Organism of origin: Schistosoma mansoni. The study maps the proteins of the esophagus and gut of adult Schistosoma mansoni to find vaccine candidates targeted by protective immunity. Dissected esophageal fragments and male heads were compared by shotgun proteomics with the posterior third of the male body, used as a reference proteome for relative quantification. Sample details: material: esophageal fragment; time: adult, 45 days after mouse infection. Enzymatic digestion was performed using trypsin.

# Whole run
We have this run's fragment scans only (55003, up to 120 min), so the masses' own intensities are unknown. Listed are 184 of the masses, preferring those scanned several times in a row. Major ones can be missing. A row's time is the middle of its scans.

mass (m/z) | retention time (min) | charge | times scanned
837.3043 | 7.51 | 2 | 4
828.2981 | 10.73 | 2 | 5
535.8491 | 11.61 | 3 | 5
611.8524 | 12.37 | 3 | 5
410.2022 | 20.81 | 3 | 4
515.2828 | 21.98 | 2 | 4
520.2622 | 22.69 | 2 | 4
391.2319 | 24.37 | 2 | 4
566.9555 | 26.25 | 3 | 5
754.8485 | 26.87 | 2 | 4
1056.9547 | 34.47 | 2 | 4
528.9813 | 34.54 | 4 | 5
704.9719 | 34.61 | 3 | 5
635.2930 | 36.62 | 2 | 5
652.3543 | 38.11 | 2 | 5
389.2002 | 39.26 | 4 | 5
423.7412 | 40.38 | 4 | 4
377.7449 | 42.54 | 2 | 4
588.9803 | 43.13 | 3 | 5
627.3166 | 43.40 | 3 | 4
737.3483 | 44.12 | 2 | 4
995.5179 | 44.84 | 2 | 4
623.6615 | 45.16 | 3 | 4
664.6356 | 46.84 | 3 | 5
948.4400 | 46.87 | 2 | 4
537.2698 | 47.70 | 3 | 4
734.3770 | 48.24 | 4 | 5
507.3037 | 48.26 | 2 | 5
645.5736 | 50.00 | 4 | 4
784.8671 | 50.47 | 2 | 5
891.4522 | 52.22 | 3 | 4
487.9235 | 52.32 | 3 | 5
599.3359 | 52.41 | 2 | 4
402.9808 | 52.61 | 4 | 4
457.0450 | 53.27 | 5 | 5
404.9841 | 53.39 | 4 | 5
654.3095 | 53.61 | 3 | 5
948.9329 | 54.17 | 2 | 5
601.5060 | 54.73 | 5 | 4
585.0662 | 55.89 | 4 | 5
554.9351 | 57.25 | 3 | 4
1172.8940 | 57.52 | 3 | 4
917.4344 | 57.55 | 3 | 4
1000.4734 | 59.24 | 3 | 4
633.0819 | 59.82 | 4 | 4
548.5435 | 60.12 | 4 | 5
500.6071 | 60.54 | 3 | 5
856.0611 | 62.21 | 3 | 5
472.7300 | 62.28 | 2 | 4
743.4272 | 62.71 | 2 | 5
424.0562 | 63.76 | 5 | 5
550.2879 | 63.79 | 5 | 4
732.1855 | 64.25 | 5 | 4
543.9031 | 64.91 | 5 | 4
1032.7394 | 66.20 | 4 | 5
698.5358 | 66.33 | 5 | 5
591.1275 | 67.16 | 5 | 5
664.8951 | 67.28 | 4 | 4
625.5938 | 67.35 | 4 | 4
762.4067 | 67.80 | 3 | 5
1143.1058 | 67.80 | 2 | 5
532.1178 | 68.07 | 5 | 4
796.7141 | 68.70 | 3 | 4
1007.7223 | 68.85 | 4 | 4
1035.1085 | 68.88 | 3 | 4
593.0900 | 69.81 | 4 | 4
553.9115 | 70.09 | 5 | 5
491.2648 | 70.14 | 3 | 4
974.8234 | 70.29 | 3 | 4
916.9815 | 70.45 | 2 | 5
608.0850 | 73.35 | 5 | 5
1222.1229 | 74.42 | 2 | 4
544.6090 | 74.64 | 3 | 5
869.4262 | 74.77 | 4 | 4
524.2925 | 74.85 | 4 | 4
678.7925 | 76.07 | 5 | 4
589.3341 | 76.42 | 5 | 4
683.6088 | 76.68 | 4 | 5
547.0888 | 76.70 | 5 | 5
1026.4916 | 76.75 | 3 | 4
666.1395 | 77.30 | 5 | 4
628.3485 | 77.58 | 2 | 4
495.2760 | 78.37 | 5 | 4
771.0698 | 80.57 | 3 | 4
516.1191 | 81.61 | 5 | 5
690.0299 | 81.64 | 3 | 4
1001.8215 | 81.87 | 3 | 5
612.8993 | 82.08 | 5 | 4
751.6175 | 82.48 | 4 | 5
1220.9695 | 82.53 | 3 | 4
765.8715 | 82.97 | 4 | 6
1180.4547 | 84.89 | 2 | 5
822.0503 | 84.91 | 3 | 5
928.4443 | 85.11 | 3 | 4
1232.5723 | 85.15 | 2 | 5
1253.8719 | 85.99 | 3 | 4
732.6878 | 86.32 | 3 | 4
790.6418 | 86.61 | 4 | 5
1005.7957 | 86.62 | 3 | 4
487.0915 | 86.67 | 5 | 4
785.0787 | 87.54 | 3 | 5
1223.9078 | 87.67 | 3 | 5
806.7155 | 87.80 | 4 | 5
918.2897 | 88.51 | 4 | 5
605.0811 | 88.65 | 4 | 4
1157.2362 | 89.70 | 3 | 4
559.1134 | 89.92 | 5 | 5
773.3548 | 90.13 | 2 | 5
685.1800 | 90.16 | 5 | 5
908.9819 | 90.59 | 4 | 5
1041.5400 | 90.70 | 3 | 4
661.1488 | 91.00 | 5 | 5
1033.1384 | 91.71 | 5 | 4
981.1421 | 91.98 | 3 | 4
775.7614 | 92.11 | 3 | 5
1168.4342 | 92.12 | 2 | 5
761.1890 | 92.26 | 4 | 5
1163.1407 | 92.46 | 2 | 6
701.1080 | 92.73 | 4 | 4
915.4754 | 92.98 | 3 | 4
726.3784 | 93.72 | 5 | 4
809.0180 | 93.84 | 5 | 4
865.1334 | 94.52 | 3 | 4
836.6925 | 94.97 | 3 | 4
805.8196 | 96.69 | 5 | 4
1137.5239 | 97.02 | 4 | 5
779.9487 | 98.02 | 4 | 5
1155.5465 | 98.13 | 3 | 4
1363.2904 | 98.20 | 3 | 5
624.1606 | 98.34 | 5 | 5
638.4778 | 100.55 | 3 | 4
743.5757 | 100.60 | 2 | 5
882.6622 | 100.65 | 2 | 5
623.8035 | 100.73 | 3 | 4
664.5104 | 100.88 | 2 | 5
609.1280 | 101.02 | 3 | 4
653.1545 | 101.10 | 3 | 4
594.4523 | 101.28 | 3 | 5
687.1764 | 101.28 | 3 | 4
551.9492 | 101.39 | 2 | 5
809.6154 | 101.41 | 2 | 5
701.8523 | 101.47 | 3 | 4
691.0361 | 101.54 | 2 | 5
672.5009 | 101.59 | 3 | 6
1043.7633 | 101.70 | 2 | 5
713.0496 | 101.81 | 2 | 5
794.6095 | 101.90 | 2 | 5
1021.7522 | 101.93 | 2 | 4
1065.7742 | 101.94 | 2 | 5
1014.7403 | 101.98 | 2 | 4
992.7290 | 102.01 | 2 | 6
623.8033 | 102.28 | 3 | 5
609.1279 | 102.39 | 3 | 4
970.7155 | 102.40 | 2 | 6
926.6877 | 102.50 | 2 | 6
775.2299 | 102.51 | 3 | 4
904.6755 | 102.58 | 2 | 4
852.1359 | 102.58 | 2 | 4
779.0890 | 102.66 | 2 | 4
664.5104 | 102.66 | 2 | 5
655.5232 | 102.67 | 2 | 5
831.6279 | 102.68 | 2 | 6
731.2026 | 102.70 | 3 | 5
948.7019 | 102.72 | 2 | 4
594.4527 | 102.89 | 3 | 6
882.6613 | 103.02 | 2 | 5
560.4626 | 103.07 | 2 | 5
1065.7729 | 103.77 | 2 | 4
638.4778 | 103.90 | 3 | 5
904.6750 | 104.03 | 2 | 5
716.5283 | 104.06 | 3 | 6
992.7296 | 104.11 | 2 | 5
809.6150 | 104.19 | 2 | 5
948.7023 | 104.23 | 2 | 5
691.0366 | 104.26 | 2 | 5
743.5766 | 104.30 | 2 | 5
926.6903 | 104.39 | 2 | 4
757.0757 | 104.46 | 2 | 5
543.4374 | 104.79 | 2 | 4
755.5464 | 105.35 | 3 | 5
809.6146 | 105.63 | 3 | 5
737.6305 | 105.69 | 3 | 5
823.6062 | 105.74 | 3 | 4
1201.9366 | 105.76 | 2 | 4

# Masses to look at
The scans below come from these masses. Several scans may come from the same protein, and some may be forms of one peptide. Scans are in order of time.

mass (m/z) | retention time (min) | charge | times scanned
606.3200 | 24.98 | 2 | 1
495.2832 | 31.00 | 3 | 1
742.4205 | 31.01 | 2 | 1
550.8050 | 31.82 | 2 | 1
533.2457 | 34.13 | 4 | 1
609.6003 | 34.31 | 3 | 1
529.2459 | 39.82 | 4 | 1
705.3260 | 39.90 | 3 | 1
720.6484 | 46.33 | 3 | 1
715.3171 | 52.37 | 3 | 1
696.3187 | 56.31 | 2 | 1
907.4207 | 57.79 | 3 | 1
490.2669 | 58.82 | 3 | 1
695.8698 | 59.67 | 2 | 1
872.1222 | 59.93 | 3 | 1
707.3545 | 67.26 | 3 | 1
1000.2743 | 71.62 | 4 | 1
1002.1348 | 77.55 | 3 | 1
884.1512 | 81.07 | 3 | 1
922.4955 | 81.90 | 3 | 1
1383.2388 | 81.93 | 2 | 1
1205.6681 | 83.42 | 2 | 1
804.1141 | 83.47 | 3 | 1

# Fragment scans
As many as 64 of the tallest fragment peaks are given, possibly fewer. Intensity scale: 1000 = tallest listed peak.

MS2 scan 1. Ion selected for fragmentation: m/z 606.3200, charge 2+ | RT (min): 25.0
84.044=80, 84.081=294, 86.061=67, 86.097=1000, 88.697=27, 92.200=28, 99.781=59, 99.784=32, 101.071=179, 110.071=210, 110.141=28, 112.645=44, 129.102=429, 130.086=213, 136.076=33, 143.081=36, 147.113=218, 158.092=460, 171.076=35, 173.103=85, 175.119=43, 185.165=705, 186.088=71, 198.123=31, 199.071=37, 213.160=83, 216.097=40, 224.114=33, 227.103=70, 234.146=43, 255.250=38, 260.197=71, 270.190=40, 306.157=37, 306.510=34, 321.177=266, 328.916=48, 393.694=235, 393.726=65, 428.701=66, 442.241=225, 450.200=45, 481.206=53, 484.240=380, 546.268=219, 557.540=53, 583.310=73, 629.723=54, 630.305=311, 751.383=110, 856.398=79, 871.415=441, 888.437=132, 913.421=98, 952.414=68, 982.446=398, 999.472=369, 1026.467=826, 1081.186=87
Top candidate: VIQSNSVYSSK
Confidence: 0.99
Competing matches: none
Protein: Vesicle transport protein USE1 (C4QE42)
Ions assigned:
- imm. Q-NH3, 84.044
- imm. K-NH3, 84.081
- imm. L/I, 86.097
- imm. Q, 101.071
- y1-H2O, 129.102
- y1-NH3, 130.086
- imm. Y, 136.076
- y1, 147.113
- a2, 185.165
- b2, 213.160
- int. QS, 216.097
- y2, 234.146
- y3, 321.177
- y4, 484.240
- y5, 583.310
- y8, 871.415
- y9-NH3, 982.446
- y9, 999.472

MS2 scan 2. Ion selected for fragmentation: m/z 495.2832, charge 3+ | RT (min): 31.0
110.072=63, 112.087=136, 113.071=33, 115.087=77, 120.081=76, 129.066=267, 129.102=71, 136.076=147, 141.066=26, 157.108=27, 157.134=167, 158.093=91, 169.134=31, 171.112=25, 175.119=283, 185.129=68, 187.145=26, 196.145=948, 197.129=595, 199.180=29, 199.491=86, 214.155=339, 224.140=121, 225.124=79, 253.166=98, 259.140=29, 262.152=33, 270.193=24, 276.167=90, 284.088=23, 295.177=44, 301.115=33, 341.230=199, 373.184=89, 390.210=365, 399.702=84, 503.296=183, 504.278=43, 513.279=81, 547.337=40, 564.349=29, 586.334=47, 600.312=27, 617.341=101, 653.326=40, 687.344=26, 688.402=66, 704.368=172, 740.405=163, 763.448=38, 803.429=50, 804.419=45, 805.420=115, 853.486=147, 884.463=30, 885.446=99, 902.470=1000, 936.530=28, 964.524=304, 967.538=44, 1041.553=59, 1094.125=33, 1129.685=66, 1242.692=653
Top candidate: QIAIRPTSNINTR
Confidence: 0.99
Competing matches: none
Protein: SHSP domain-containing protein (A0A5K4F2Q3)
Ions assigned:
- imm. R-NH3, 112.087
- y1-H2O, 157.108
- int. IA-CO, 157.134
- y1-NH3, 158.093
- y1, 175.119
- int. IA, 185.129
- a2, 214.155
- b2-H2O, 224.140
- b2-NH3, 225.124
- y2-NH3, 259.140
- int. IR, 270.193
- y2, 276.167
- b3-H2O, 295.177
- int. AIR, 341.230
- y3-NH3, 373.184
- y3, 390.210
- y4, 503.296
- y10(2+), 586.334
- y5-NH3, 600.312
- y5, 617.341
- y6-NH3, 687.344
- y6, 704.368
- b7-NH3, 763.448
- y7, 805.420
- y8-H2O, 884.463
- y8-NH3, 885.446
- y8, 902.470
- b9-NH3, 964.524
- y9-NH3, 1041.553
- y11, 1242.692

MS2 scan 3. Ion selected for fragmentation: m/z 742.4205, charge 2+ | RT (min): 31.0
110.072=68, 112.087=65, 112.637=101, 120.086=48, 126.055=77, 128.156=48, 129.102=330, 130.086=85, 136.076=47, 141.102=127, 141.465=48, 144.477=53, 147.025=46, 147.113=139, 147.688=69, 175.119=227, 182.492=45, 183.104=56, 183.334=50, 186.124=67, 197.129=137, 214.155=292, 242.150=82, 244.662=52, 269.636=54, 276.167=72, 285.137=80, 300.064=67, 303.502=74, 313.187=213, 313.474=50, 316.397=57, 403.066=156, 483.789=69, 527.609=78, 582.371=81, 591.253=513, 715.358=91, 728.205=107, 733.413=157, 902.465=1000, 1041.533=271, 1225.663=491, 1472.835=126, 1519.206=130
Same neutral mass as scan 2, at another charge and at about the same time. Recurring here: that scan's y1, y2 and y8.
Top candidate: QIAIRPTSNINTR
Confidence: 0.90
Competing matches: none
Protein: SHSP domain-containing protein (A0A5K4F2Q3)
Ions assigned:
- imm. R-NH3, 112.087
- y1, 175.119
- a2, 214.155
- b2, 242.150
- y2, 276.167
- b3, 313.187
- b5, 582.371
- prec-H2O(2+), 733.413
- y8, 902.465
- y9-NH3, 1041.533
- y11-NH3, 1225.663

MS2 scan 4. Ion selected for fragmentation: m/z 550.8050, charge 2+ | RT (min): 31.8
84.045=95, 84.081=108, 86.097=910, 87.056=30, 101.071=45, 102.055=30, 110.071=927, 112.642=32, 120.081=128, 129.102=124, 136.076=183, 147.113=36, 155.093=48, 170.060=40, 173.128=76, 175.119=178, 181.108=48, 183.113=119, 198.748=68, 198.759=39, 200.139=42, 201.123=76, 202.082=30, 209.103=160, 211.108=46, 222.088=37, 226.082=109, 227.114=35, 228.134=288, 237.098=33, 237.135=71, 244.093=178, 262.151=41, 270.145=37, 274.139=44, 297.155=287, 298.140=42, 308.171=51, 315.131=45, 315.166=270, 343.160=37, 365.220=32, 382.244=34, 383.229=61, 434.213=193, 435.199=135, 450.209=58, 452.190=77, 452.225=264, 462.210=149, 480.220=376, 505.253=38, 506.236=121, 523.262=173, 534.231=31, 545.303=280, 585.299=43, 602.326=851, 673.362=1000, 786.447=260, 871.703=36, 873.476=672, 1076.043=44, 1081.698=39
Top candidate: LNSLAGPSVSR
Confidence: 0.99
Competing matches: none
Protein: Serine/threonine protein phosphatase 2A regulatory subunit (G4LUX9)
Ions assigned:
- imm. L/I, 86.097
- imm. N, 87.056
- int. SL-CO, 173.128
- y1, 175.119
- int. SL-H2O, 183.113
- a2, 200.139
- int. SL, 201.123
- int. NS, 202.082
- b2-NH3, 211.108
- b2, 228.134
- y2, 262.151
- int. SVS, 274.139
- b3-H2O, 297.155
- b3-NH3, 298.140
- b3, 315.166
- y5, 545.303
- y6-NH3, 585.299
- y6, 602.326
- y7, 673.362
- y8, 786.447
- y9, 873.476

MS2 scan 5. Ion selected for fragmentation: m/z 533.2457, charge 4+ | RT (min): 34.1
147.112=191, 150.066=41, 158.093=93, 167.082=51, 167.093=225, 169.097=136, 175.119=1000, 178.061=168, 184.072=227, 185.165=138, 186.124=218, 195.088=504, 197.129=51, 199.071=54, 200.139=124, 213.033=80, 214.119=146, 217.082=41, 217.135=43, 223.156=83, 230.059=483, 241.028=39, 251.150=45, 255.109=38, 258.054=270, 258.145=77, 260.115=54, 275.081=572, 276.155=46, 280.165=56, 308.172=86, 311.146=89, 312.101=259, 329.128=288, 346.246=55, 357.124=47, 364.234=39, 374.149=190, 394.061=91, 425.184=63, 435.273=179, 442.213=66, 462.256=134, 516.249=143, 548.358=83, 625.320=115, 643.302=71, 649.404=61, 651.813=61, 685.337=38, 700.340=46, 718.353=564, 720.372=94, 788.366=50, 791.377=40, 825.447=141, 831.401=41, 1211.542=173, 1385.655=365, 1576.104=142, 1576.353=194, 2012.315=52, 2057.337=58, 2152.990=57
Top candidate: C(cam)NVLGHM(ox)QQGDRPSPFDR
Confidence: 0.90
Competing matches: none
Protein: ATP-dependent 6-phosphofructokinase (PFK, Q27778)
Ions assigned:
- y1-NH3, 158.093
- y1, 175.119
- b2-NH3, 258.054
- b2, 275.081
- int. LGH, 308.172
- b3-NH3, 357.124
- b3, 374.149
- y11-NH3(2+), 643.302
- y11(2+), 651.813
- y6-H2O, 700.340
- y6, 718.353
- y12-CH4SO, 1385.655

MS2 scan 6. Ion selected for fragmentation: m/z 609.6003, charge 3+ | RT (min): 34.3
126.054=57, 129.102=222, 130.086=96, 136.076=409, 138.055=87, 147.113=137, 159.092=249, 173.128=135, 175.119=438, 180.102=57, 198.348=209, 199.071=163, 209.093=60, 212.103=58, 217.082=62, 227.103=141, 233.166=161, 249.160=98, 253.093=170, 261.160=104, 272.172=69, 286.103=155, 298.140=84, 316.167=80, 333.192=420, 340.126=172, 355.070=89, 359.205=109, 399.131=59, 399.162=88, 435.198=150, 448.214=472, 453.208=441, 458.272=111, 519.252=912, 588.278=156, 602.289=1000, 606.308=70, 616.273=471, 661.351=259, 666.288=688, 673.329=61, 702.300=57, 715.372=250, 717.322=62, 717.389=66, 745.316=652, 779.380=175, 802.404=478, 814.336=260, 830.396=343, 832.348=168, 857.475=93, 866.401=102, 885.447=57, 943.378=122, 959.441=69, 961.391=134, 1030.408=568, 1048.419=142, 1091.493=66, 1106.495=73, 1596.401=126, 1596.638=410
Top candidate: HDSLYESESIM(ox)AGTDR
Confidence: 0.99
Competing matches: none
Protein: ATP-dependent 6-phosphofructokinase (PFK, Q27778)
Ions assigned:
- imm. Y, 136.076
- y1, 175.119
- int. ES-H2O, 199.071
- int. ES, 217.082
- b2, 253.093
- b3, 340.126
- b4-H2O, 435.198
- y4, 448.214
- b4, 453.208
- y5, 519.252
- a5, 588.278
- y6-CH4SO, 602.289
- b5, 616.273
- y6, 666.288
- y7-CH4SO, 715.372
- a6, 717.322
- b6, 745.316
- y8-CH4SO, 802.404
- b7-H2O, 814.336
- b7, 832.348
- y8, 866.401
- b8-H2O, 943.378
- b8, 961.391
- b9-H2O, 1030.408
- b9, 1048.419

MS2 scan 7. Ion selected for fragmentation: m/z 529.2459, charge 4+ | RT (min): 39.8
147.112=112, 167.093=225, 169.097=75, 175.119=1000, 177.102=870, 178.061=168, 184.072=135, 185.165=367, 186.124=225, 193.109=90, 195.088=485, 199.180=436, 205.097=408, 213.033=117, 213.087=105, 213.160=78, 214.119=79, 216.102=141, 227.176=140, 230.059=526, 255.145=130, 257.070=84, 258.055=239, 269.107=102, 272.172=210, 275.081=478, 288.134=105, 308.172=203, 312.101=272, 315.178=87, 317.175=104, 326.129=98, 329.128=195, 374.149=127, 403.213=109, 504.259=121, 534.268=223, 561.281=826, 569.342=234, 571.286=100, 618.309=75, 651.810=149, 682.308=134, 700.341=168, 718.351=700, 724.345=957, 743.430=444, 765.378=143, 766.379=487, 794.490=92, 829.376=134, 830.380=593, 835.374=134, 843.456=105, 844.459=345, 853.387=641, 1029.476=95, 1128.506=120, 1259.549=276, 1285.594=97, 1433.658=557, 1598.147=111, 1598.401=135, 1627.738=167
Compared with scan 5, this peptide measures about 16.00 Da lighter. The peaks in common include scan 5's b2, b3, y1, y6 and y11(2+).
Top candidate: C(cam)NVLGHMQQGDRPSPFDR
Confidence: 0.90
Competing matches: none
Protein: ATP-dependent 6-phosphofructokinase (PFK, Q27778)
Ions assigned:
- y1, 175.119
- b2-H2O, 257.070
- b2-NH3, 258.055
- b2, 275.081
- int. LGH, 308.172
- int. GHM, 326.129
- b3, 374.149
- y4, 534.268
- y11(2+), 651.810
- y6-H2O, 700.341
- y6, 718.351
- b15-H2O(2+), 830.380
- y9-NH3, 1029.476
- y11-NH3, 1285.594
- y12, 1433.658
- y14, 1627.738

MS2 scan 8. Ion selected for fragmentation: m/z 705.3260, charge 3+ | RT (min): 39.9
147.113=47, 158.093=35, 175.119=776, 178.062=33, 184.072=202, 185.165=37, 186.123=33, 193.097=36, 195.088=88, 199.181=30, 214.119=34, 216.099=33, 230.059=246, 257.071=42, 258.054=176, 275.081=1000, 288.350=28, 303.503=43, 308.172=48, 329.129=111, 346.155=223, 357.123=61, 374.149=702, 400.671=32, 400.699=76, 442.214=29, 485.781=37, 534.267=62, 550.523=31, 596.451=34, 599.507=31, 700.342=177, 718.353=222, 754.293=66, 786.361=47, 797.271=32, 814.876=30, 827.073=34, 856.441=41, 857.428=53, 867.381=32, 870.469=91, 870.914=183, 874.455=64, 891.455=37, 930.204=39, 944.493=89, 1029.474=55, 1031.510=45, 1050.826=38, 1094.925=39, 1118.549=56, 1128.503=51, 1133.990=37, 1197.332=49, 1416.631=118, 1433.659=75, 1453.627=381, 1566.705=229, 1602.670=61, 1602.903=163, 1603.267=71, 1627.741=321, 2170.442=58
The same neutral mass as scan 7, at another charge and at about the same time. Recurring here: that scan's b2, b3, y1, y4, y6, y12 and y14.
Top candidate: C(cam)NVLGHMQQGDRPSPFDR
Confidence: 0.90
Competing matches: none
Protein: ATP-dependent 6-phosphofructokinase (PFK, Q27778)
Ions assigned:
- y1-NH3, 158.093
- y1, 175.119
- int. NV-CO, 186.123
- int. GH, 195.088
- int. NV, 214.119
- b2-H2O, 257.071
- b2-NH3, 258.054
- b2, 275.081
- int. LGH, 308.172
- a3, 346.155
- b3-NH3, 357.123
- b3, 374.149
- y4, 534.267
- y6-H2O, 700.342
- y6, 718.353
- y7-H2O, 856.441
- y7-NH3, 857.428
- y15(2+), 870.914
- y7, 874.455
- y9-NH3, 1029.474
- y12-NH3, 1416.631
- y12, 1433.659
- y14, 1627.741

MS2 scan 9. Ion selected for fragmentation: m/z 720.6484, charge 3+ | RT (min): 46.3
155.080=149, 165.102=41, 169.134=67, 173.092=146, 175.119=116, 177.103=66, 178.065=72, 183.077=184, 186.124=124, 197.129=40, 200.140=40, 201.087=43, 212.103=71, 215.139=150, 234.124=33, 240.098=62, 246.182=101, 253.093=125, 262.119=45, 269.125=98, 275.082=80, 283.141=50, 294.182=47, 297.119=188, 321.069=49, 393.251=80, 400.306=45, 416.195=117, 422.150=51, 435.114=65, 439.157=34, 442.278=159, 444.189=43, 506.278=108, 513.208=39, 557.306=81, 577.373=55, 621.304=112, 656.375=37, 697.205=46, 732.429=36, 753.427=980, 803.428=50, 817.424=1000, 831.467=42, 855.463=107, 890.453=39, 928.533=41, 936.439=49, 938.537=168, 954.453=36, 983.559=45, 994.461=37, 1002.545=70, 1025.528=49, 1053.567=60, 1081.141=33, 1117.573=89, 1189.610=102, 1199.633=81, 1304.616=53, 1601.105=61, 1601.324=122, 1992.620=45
Top candidate: EAGGFC(cam)C(cam)NFDGKPVDLM(ox)AR
Confidence: 0.90
Competing matches: none
Protein: Inositol-1-monophosphatase (A0A5K4FD47)
Ions assigned:
- a2, 173.092
- y1, 175.119
- b2-H2O, 183.077
- b2, 201.087
- b3-H2O, 240.098
- int. GGF, 262.119
- b4-H2O, 297.119
- int. C(cam)NF, 422.150
- int. C(cam)C(cam)N, 435.114
- y4-CH4SO, 442.278
- b5-H2O, 444.189
- y4, 506.278
- y5-CH4SO, 557.306
- y5, 621.304
- y6-CH4SO, 656.375
- y7-CH4SO, 753.427
- y7, 817.424
- y9, 1002.545
- y10-CH4SO, 1053.567
- y10, 1117.573

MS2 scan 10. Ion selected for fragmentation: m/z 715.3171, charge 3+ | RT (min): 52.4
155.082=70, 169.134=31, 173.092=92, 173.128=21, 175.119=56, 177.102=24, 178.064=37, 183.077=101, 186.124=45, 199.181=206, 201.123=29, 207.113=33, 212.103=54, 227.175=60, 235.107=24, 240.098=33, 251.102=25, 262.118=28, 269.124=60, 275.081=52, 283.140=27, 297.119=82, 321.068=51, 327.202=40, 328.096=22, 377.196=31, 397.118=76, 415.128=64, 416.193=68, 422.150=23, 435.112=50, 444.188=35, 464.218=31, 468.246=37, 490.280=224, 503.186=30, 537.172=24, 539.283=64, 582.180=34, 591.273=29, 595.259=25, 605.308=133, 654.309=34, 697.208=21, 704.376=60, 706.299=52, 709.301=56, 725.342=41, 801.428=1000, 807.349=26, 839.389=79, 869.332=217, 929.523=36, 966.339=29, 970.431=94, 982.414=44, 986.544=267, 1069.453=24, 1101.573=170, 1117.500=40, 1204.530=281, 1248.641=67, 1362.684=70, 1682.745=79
Relative to scan 9, the neutral mass is about 15.99 Da lighter. Recurring here: scan 9's y1. Shifted by that mass: that scan's y4 to 490.280, y5 to 605.308, y7 to 801.428, y9 to 986.544, y10 to 1101.573.
Top candidate: EAGGFC(cam)C(cam)NFDGKPVDLMAR
Confidence: 0.99
Competing matches: none
Protein: Inositol-1-monophosphatase (A0A5K4FD47)
Ions assigned:
- a2, 173.092
- y1, 175.119
- b2-H2O, 183.077
- int. GK, 186.124
- b3-H2O, 240.098
- int. NF, 262.118
- int. C(cam)N, 275.081
- b4-H2O, 297.119
- int. C(cam)C(cam), 321.068
- y3, 377.196
- int. C(cam)NF, 422.150
- int. C(cam)C(cam)N, 435.112
- b5-H2O, 444.188
- y4, 490.280
- int. C(cam)NFD, 537.172
- int. FC(cam)C(cam)N, 582.180
- y5, 605.308
- y6, 704.376
- y7, 801.428
- y8, 929.523
- y9, 986.544
- y10, 1101.573
- y11, 1248.641
- y12, 1362.684
- y14, 1682.745

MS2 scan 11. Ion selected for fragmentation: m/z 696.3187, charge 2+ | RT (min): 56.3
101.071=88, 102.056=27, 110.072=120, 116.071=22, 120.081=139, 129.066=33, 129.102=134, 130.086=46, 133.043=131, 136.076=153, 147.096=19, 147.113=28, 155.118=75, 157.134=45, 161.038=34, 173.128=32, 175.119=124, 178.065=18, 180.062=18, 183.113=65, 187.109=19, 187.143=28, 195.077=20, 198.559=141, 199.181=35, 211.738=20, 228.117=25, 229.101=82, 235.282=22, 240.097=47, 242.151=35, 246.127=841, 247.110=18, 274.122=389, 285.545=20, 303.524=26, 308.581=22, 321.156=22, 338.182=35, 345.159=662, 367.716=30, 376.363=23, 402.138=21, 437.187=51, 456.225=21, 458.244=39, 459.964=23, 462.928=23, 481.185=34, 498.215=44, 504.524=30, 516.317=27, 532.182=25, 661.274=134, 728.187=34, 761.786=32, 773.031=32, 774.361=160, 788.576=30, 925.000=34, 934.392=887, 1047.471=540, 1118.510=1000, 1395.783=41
Top candidate: C(cam)LAIC(cam)LYC(cam)YR
Confidence: 0.99
Competing matches: none
Protein: Apple domain-containing protein (A0A3Q0KUW7)
Ions assigned:
- a1, 133.043
- imm. Y, 136.076
- y1, 175.119
- a2, 246.127
- b2, 274.122
- y2-NH3, 321.156
- y2, 338.182
- b3, 345.159
- int. C(cam)LY, 437.187
- b4, 458.244
- y3-NH3, 481.185
- y3, 498.215
- y4, 661.274
- y5, 774.361
- y6, 934.392
- y7, 1047.471
- y8, 1118.510

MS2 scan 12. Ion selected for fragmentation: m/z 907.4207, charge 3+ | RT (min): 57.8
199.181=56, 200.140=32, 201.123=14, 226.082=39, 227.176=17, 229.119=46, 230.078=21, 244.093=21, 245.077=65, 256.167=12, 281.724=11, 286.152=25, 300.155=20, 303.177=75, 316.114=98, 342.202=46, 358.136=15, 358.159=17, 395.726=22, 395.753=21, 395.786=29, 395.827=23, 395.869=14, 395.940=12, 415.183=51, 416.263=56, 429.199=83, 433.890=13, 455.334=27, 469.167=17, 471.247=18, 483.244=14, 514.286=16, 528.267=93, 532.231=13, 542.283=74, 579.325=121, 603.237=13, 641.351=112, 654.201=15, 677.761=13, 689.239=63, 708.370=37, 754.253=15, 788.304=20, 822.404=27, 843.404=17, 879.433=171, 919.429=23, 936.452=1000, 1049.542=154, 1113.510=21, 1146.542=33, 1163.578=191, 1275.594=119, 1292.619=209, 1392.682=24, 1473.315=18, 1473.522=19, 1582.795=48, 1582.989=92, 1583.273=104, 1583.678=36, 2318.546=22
Top candidate: LLDEAVSDEQNDVENLGGNEYIQR
Confidence: 0.90
Competing matches: none
Protein: NADH dehydrogenase [ubiquinone] 1 alpha subcomplex assembly factor 4 (A0AA82MWB6)
Ions assigned:
- a2, 199.181
- int. LD-CO, 201.123
- int. EN-H2O, 226.082
- b2, 227.176
- int. LD, 229.119
- int. ND, 230.078
- int. EN, 244.093
- int. DE, 245.077
- y2-NH3, 286.152
- int. EAV, 300.155
- y2, 303.177
- int. DEA, 316.114
- b3, 342.202
- int. QND, 358.136
- int. LDE, 358.159
- int. DEAV, 415.183
- y3, 416.263
- int. LDEA, 429.199
- b4, 471.247
- a5, 514.286
- b5, 542.283
- y4, 579.325
- b6, 641.351
- y5, 708.370
- y6, 822.404
- b8, 843.404
- y7, 879.433
- y8-NH3, 919.429
- y8, 936.452
- y9, 1049.542
- y10-NH3, 1146.542
- y10, 1163.578
- y11-NH3, 1275.594
- y11, 1292.619

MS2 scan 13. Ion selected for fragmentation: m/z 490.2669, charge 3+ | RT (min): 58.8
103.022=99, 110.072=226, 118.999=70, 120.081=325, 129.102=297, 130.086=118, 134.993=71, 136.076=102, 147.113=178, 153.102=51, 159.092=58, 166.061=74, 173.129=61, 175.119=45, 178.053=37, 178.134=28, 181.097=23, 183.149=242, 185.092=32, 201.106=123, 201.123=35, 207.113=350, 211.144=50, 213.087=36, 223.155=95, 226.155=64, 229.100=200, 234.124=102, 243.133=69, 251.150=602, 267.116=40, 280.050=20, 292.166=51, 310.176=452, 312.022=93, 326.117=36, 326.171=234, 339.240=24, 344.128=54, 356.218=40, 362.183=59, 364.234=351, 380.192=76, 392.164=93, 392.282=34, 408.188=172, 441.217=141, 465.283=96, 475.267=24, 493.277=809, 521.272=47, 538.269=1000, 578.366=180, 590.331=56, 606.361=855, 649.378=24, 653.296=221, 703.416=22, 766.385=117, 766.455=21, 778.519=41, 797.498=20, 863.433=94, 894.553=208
Top candidate: LHIEIPIDPMYK
Confidence: 0.99
Competing matches: none
Protein: SHSP domain-containing protein (A0A5K4F2Q3)
Ions assigned:
- imm. H, 110.072
- y1-H2O, 129.102
- y1-NH3, 130.086
- imm. Y, 136.076
- y1, 147.113
- int. IP-CO, 183.149
- int. DP-CO, 185.092
- int. PM-CO, 201.106
- int. IP, 211.144
- int. DP, 213.087
- a2, 223.155
- int. PM, 229.100
- int. IE, 243.133
- b2, 251.150
- y2-H2O, 292.166
- y2, 310.176
- int. PID, 326.171
- int. DPM, 344.128
- int. IEI, 356.218
- int. HIE-H2O, 362.183
- b3, 364.234
- int. HIE, 380.192
- int. PMY, 392.164
- y3, 441.217
- a4, 465.283
- b4-H2O, 475.267
- b4, 493.277
- y4, 538.269
- a5, 578.366
- b5, 606.361
- y5, 653.296
- b6, 703.416
- y6, 766.385
- y7, 863.433

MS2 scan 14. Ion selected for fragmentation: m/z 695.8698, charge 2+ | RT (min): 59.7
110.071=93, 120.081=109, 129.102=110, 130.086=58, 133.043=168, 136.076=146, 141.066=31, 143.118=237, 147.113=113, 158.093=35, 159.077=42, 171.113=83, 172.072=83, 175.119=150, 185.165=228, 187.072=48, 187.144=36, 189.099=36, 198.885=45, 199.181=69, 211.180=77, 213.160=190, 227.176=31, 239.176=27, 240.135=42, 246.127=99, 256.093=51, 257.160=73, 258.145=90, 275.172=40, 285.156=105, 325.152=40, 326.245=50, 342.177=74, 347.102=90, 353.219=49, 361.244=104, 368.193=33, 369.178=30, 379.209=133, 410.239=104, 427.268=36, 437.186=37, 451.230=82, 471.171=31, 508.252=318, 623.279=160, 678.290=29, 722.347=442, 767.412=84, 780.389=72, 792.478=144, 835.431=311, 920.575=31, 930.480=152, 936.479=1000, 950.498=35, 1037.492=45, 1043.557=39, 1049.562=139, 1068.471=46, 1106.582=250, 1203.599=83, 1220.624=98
Top candidate: GINGLTIVDEGFR
Confidence: 0.99
Competing matches: none
Protein: SHSP domain-containing protein (A0A5K4F2Q3)
Ions assigned:
- imm. F, 120.081
- a2, 143.118
- y1-NH3, 158.093
- int. EG-CO, 159.077
- b2, 171.113
- int. NG, 172.072
- y1, 175.119
- int. IV-CO, 185.165
- int. EG, 187.072
- int. IV, 213.160
- a3, 257.160
- b3, 285.156
- b4-NH3, 325.152
- b4, 342.177
- y3, 379.209
- y4, 508.252
- y5, 623.279
- y6, 722.347
- y7, 835.431
- y8, 936.479
- y9, 1049.562
- y10, 1106.582
- y11-NH3, 1203.599
- y11, 1220.624

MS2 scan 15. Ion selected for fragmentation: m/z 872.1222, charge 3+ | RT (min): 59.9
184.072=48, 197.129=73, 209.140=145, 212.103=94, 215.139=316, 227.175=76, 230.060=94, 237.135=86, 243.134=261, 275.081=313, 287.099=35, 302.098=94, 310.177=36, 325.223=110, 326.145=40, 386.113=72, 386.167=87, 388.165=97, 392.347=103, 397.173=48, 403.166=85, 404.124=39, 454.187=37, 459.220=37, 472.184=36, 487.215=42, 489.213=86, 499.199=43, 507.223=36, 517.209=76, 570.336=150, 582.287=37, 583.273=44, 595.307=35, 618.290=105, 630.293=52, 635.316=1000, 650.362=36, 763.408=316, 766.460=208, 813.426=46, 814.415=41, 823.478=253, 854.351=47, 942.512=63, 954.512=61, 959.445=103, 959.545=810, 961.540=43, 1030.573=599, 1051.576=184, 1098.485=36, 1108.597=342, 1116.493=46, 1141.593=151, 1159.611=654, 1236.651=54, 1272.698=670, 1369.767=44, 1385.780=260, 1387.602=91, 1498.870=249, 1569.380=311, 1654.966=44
Top candidate: LEC(cam)NLTNDGVLLLEAPVKPNNYK
Confidence: 0.99
Competing matches: none
Protein: SHSP domain-containing protein (A0A5K4F2Q3)
Ions assigned:
- int. PV, 197.129
- int. PN, 212.103
- a2, 215.139
- int. LL, 227.175
- b2, 243.134
- int. C(cam)N, 275.081
- int. NDG, 287.099
- y2, 310.177
- int. PVK, 325.223
- int. PNN, 326.145
- int. EC(cam)N-H2O, 386.113
- int. NDGV, 386.167
- int. C(cam)NL, 388.165
- b3, 403.166
- int. EC(cam)N, 404.124
- a4, 489.213
- b4-H2O, 499.199
- b4, 517.209
- y5-NH3, 618.290
- b5, 630.293
- y5, 635.316
- int. PVKPNN, 650.362
- y6, 763.408
- y17(2+), 942.512
- y9, 1030.573
- b10-H2O, 1098.485
- b10, 1116.493
- y10-H2O, 1141.593
- y10, 1159.611
- y11, 1272.698
- y12, 1385.780
- y13, 1498.870
- y15, 1654.966

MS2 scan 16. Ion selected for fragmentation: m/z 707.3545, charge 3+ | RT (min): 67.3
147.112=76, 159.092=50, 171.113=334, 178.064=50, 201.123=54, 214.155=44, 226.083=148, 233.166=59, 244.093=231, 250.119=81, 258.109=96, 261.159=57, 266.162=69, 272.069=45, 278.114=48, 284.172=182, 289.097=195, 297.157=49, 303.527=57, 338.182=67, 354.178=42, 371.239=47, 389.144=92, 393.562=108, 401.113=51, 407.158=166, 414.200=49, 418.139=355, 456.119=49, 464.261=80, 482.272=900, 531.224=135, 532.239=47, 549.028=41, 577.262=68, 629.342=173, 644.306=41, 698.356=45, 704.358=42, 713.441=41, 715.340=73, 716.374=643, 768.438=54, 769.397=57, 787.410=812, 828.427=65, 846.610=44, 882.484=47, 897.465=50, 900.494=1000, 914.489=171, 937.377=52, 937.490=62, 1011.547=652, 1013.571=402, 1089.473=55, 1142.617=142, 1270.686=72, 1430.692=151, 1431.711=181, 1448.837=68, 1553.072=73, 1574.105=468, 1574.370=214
Top candidate: AVENYIC(cam)QEILASFPTHK
Confidence: 0.99
Competing matches: none
Protein: Inositol-1-monophosphatase (A0A5K4FD47)
Ions assigned:
- y1, 147.112
- b2, 171.113
- int. EN-H2O, 226.083
- int. EN, 244.093
- int. NY-CO, 250.119
- int. QE, 258.109
- y2-H2O, 266.162
- int. NY, 278.114
- y2, 284.172
- int. C(cam)Q, 289.097
- int. ENY-H2O, 389.144
- int. ENY, 407.158
- b4, 414.200
- int. C(cam)QE, 418.139
- y4-H2O, 464.261
- y4, 482.272
- int. IC(cam)QE, 531.224
- b5, 577.262
- y5, 629.342
- y6-H2O, 698.356
- y6, 716.374
- y7-H2O, 769.397
- y7, 787.410
- y8-H2O, 882.484
- y8, 900.494
- y9, 1013.571
- b9-H2O, 1089.473
- y10, 1142.617
- y11, 1270.686

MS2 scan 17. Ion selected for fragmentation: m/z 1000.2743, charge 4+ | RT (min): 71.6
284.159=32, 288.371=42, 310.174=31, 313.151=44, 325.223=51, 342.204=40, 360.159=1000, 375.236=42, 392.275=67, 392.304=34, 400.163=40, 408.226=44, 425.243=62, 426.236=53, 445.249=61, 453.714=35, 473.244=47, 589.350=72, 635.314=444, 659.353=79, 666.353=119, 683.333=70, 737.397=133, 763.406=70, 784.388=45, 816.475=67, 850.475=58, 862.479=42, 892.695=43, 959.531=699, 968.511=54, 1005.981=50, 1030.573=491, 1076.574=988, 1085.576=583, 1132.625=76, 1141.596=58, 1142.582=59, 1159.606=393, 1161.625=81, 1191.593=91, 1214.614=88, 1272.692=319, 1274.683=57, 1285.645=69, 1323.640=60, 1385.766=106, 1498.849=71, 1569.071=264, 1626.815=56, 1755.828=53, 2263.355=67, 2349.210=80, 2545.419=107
Against scan 15, the neutral mass is about 1383.72 Da heavier. The peaks in common include scan 15's y2, y5, y6, y9, y10, y11, y12 and y13.
Top candidate: MIDLPQSIEQTKLEC(cam)NLTNDGVLLLEAPVKPNNYK
Confidence: 0.90
Competing matches: none
Protein: SHSP domain-containing protein (A0A5K4F2Q3)
Ions assigned:
- y2, 310.174
- int. PQS, 313.151
- int. PVK, 325.223
- int. IDL, 342.204
- b3, 360.159
- int. LPQS, 426.236
- a4, 445.249
- b4, 473.244
- y5, 635.314
- int. PQSIEQ, 683.333
- y6, 763.406
- y7, 862.479
- y8, 959.531
- y9, 1030.573
- y10-H2O, 1141.596
- y10-NH3, 1142.582
- y10, 1159.606
- y11, 1272.692
- y12, 1385.766
- y13, 1498.849
- b14, 1626.815
Looks chimeric with: STVTGIEM(ox)FHQLLDQAEPGDQVGILMR/3 at m/z 1001.16, with y5 589.350, y7 816.475, y10 1085.576, y11 1214.614

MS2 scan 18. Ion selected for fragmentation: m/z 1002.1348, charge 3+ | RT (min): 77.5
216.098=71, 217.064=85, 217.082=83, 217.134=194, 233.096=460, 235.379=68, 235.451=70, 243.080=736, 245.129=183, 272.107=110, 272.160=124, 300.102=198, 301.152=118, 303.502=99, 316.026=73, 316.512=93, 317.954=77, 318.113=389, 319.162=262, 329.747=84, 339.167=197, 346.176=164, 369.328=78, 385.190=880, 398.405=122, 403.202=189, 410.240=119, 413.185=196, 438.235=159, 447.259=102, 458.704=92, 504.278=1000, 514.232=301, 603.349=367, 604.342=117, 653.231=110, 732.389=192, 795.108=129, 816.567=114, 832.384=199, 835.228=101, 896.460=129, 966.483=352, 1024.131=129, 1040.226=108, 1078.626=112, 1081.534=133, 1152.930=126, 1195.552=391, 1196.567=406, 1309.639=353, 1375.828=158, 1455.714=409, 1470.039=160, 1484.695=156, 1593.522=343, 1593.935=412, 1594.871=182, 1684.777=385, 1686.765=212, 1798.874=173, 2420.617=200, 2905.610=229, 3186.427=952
Top candidate: EMGITDAPFTGSLNDFLNDAYEVGKDGK
Confidence: 0.90
Competing matches: none
Protein: SHSP domain-containing protein (A0A5K4F2Q3)
Ions assigned:
- int. TD, 217.082
- int. PF-CO, 217.134
- a2, 233.096
- b2-H2O, 243.080
- int. PF, 245.129
- int. GIT, 272.160
- b3-H2O, 300.102
- y3-H2O, 301.152
- b3, 318.113
- y3, 319.162
- int. PFT, 346.176
- int. MGIT, 403.202
- b4-H2O, 413.185
- y4, 447.259
- y5, 504.278
- b5-H2O, 514.232
- y6, 603.349
- y7, 732.389
- y9, 966.483
- y10, 1081.534
- y11, 1195.552
- y13, 1455.714
- y15, 1684.777

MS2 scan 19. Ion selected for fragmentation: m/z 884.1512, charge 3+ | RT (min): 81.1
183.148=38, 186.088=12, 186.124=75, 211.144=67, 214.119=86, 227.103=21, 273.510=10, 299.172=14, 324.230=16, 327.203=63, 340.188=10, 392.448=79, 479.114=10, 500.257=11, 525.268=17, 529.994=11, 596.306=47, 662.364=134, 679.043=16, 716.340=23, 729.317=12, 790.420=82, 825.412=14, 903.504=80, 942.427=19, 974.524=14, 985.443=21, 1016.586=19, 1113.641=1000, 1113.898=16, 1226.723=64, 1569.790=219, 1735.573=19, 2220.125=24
Top candidate: NVIC(cam)AGTPELANALIPLIQPVGYAR
Confidence: 0.90
Competing matches: none
Protein: Inositol-1-monophosphatase (A0A5K4FD47)
Ions assigned:
- int. IP-CO, 183.148
- int. AN, 186.088
- a2, 186.124
- int. IP, 211.144
- b2, 214.119
- int. PE, 227.103
- int. LAN, 299.172
- int. LIP, 324.230
- b3, 327.203
- int. PEL, 340.188
- int. PELAN, 525.268
- int. PELANA, 596.306
- y6, 662.364
- b7, 716.340
- y7, 790.420
- y8, 903.504
- b9, 942.427
- y9, 1016.586
- y10, 1113.641
- y11, 1226.723

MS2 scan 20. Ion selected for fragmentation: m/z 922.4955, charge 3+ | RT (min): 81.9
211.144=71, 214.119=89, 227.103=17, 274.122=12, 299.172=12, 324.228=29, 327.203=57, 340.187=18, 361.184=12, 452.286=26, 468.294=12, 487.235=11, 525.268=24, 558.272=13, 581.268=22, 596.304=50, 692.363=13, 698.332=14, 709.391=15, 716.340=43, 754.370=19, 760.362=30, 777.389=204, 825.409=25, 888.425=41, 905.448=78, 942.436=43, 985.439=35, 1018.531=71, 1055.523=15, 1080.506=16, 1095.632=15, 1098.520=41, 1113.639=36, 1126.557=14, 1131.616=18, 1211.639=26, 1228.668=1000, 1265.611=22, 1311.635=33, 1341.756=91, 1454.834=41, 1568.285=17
Compared with scan 19, the neutral mass is about 115.03 Da heavier. Recurring here: that scan's b2, b3, b7 and b9. Shifted by that mass: scan 19's y6 to 777.389 (y7 here), y7 to 905.448 (y8 here), y8 to 1018.531 (y9 here), y9 to 1131.616 (y10 here), y10 to 1228.668 (y11 here).
Top candidate: NVIC(cam)AGTPELANALIPLIQPVGYARD
Confidence: 0.99
Competing matches: none
Protein: Inositol-1-monophosphatase (A0A5K4FD47)
Ions assigned:
- int. IP, 211.144
- b2, 214.119
- int. PE, 227.103
- int. IC(cam), 274.122
- int. LAN, 299.172
- int. LIP, 324.228
- b3, 327.203
- int. PEL, 340.187
- y3, 361.184
- int. PLIQ, 452.286
- b4, 487.235
- int. PELAN, 525.268
- b5, 558.272
- y5, 581.268
- int. PELANA, 596.304
- b7-H2O, 698.332
- b7, 716.340
- y7-NH3, 760.362
- y7, 777.389
- y8-NH3, 888.425
- y8, 905.448
- b9, 942.436
- y9, 1018.531
- b10, 1055.523
- b11, 1126.557
- y10, 1131.616
- y11-NH3, 1211.639
- y11, 1228.668
- b13, 1311.635
- y12, 1341.756
- y13, 1454.834

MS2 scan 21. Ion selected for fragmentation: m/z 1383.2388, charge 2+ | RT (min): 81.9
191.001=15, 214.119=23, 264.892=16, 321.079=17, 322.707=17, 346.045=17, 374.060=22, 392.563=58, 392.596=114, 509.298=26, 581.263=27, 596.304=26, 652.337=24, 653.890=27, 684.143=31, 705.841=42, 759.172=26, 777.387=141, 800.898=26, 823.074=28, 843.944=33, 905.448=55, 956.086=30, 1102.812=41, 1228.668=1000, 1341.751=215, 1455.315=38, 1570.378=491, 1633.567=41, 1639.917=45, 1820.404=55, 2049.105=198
The same neutral mass as scan 20, at another charge and at about the same time. Shared peaks include that scan's b2, y5, y7, y8, y11 and y12.
Top candidate: NVIC(cam)AGTPELANALIPLIQPVGYARD
Confidence: 0.90
Competing matches: none
Protein: Inositol-1-monophosphatase (A0A5K4FD47)
Ions assigned:
- b2, 214.119
- y5, 581.263
- int. PELANA, 596.304
- y7, 777.387
- y8, 905.448
- y11, 1228.668
- y12, 1341.751
- y15, 1639.917

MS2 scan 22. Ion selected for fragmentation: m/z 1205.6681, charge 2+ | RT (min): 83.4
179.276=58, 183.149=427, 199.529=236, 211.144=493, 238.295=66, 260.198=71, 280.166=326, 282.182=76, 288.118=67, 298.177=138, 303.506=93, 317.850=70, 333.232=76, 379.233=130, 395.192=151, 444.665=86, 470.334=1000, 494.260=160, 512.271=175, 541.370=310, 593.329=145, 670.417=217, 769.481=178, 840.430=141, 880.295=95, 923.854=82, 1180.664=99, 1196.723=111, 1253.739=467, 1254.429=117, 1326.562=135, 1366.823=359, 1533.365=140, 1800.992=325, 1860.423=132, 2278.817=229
Top candidate: VDPLSVSSQMIGNTLVVEAPLLK
Confidence: 0.90
Competing matches: none
Protein: SHSP domain-containing protein (A0A5K4F2Q3)
Ions assigned:
- int. PL-CO, 183.149
- int. PL, 211.144
- y2, 260.198
- int. PLS-H2O, 280.166
- int. APL, 282.182
- int. PLS, 298.177
- y4, 470.334
- b5-H2O, 494.260
- b5, 512.271
- y5, 541.370
- b6-H2O, 593.329
- y6, 670.417
- y7, 769.481
- y11, 1196.723
- y12, 1253.739
- y13, 1366.823

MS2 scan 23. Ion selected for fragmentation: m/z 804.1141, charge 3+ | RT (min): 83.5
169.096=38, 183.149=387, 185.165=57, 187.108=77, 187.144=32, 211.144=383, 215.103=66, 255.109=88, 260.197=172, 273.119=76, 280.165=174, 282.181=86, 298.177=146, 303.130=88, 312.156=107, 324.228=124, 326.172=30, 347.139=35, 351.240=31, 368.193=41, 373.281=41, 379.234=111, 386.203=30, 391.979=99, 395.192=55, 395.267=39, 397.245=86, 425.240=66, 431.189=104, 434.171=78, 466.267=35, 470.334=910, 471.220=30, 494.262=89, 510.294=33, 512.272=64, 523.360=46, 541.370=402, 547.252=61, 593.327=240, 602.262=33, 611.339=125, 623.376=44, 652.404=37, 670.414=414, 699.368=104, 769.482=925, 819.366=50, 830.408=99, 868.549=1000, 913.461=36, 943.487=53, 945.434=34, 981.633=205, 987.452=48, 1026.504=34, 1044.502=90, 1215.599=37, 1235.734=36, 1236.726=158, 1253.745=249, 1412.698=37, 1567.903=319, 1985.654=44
The same neutral mass as scan 22, at another charge and at about the same time. Shared peaks include scan 22's b5, y2, y4, y5, y6, y7 and y12.
Top candidate: VDPLSVSSQMIGNTLVVEAPLLK
Confidence: 0.99
Competing matches: none
Protein: SHSP domain-containing protein (A0A5K4F2Q3)
Ions assigned:
- int. AP, 169.096
- int. PL-CO, 183.149
- a2, 187.108
- y3(2+), 187.144
- int. PL, 211.144
- b2, 215.103
- int. GNT-H2O, 255.109
- y2, 260.197
- int. GNT, 273.119
- int. PLS-H2O, 280.165
- int. APL, 282.181
- int. PLS, 298.177
- int. SSQ, 303.130
- b3, 312.156
- int. PLL, 324.228
- int. DPL, 326.172
- int. SQM, 347.139
- y3, 373.281
- int. IGNT, 386.203
- int. APLL, 395.267
- a4, 397.245
- b4, 425.240
- int. SSQM, 434.171
- y4, 470.334
- b5-H2O, 494.262
- b5, 512.272
- y5, 541.370
- b6-H2O, 593.327
- b6, 611.339
- y6-H2O, 652.404
- y6, 670.414
- y7, 769.482
- y8, 868.549
- b9, 913.461
- y9, 981.633
- b10, 1044.502
- y12-H2O, 1235.734
- y12-NH3, 1236.726
- y12, 1253.745

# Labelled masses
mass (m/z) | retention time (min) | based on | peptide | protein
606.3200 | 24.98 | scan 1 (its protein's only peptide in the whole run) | VIQSNSVYSSK | Vesicle transport protein USE1 (C4QE42) (rests on one peptide)
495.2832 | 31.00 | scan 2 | QIAIRPTSNINTR | SHSP domain-containing protein (A0A5K4F2Q3)
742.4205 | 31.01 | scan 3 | QIAIRPTSNINTR | SHSP domain-containing protein (A0A5K4F2Q3)
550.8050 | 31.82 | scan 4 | LNSLAGPSVSR | Serine/threonine protein phosphatase 2A regulatory subunit (G4LUX9)
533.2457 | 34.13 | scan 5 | C(cam)NVLGHM(ox)QQGDRPSPFDR | PFK
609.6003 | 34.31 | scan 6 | HDSLYESESIM(ox)AGTDR | PFK
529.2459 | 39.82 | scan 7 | C(cam)NVLGHMQQGDRPSPFDR | PFK
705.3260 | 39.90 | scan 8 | C(cam)NVLGHMQQGDRPSPFDR | PFK
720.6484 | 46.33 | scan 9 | EAGGFC(cam)C(cam)NFDGKPVDLM(ox)AR | Inositol-1-monophosphatase (A0A5K4FD47)
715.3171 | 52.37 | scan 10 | EAGGFC(cam)C(cam)NFDGKPVDLMAR | Inositol-1-monophosphatase (A0A5K4FD47)
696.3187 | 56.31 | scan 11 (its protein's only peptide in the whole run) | C(cam)LAIC(cam)LYC(cam)YR | Apple domain-containing protein (A0A3Q0KUW7) (rests on one peptide)
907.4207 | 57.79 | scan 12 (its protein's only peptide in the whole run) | LLDEAVSDEQNDVENLGGNEYIQR | NADH dehydrogenase [ubiquinone] 1 alpha subcomplex assembly factor 4 (A0AA82MWB6) (rests on one peptide)
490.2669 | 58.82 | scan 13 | LHIEIPIDPMYK | SHSP domain-containing protein (A0A5K4F2Q3)
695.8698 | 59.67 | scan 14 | GINGLTIVDEGFR | SHSP domain-containing protein (A0A5K4F2Q3)
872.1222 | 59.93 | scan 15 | LEC(cam)NLTNDGVLLLEAPVKPNNYK | SHSP domain-containing protein (A0A5K4F2Q3)
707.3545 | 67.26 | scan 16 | AVENYIC(cam)QEILASFPTHK | Inositol-1-monophosphatase (A0A5K4FD47)
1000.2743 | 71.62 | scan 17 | MIDLPQSIEQTKLEC(cam)NLTNDGVLLLEAPVKPNNYK | SHSP domain-containing protein (A0A5K4F2Q3)
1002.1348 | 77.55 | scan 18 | EMGITDAPFTGSLNDFLNDAYEVGKDGK | SHSP domain-containing protein (A0A5K4F2Q3)
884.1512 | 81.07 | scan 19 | NVIC(cam)AGTPELANALIPLIQPVGYAR | Inositol-1-monophosphatase (A0A5K4FD47)
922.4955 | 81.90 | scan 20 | NVIC(cam)AGTPELANALIPLIQPVGYARD | Inositol-1-monophosphatase (A0A5K4FD47)
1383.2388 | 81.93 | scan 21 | NVIC(cam)AGTPELANALIPLIQPVGYARD | Inositol-1-monophosphatase (A0A5K4FD47)
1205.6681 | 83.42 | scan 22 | VDPLSVSSQMIGNTLVVEAPLLK | SHSP domain-containing protein (A0A5K4F2Q3)
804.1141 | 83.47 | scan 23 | VDPLSVSSQMIGNTLVVEAPLLK | SHSP domain-containing protein (A0A5K4F2Q3)

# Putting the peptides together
- Scans 2, 3, 13, 14, 15, 17, 18, 22 and 23: 7 peptides of SHSP domain-containing protein (A0A5K4F2Q3). These scans cover residues 112-139, 187-221, 230-242, 254-266, 270-281 and 326-348 of its 350 residues.
- Scans 5, 6, 7 and 8: 2 peptides of ATP-dependent 6-phosphofructokinase (PFK, Q27778). These scans cover residues 665-682 and 765-780 of its 781 residues.
- Scans 9, 10, 16, 19, 20 and 21: 4 peptides of Inositol-1-monophosphatase (A0A5K4FD47). These scans cover residues 44-61 and 222-266 of its 266 residues.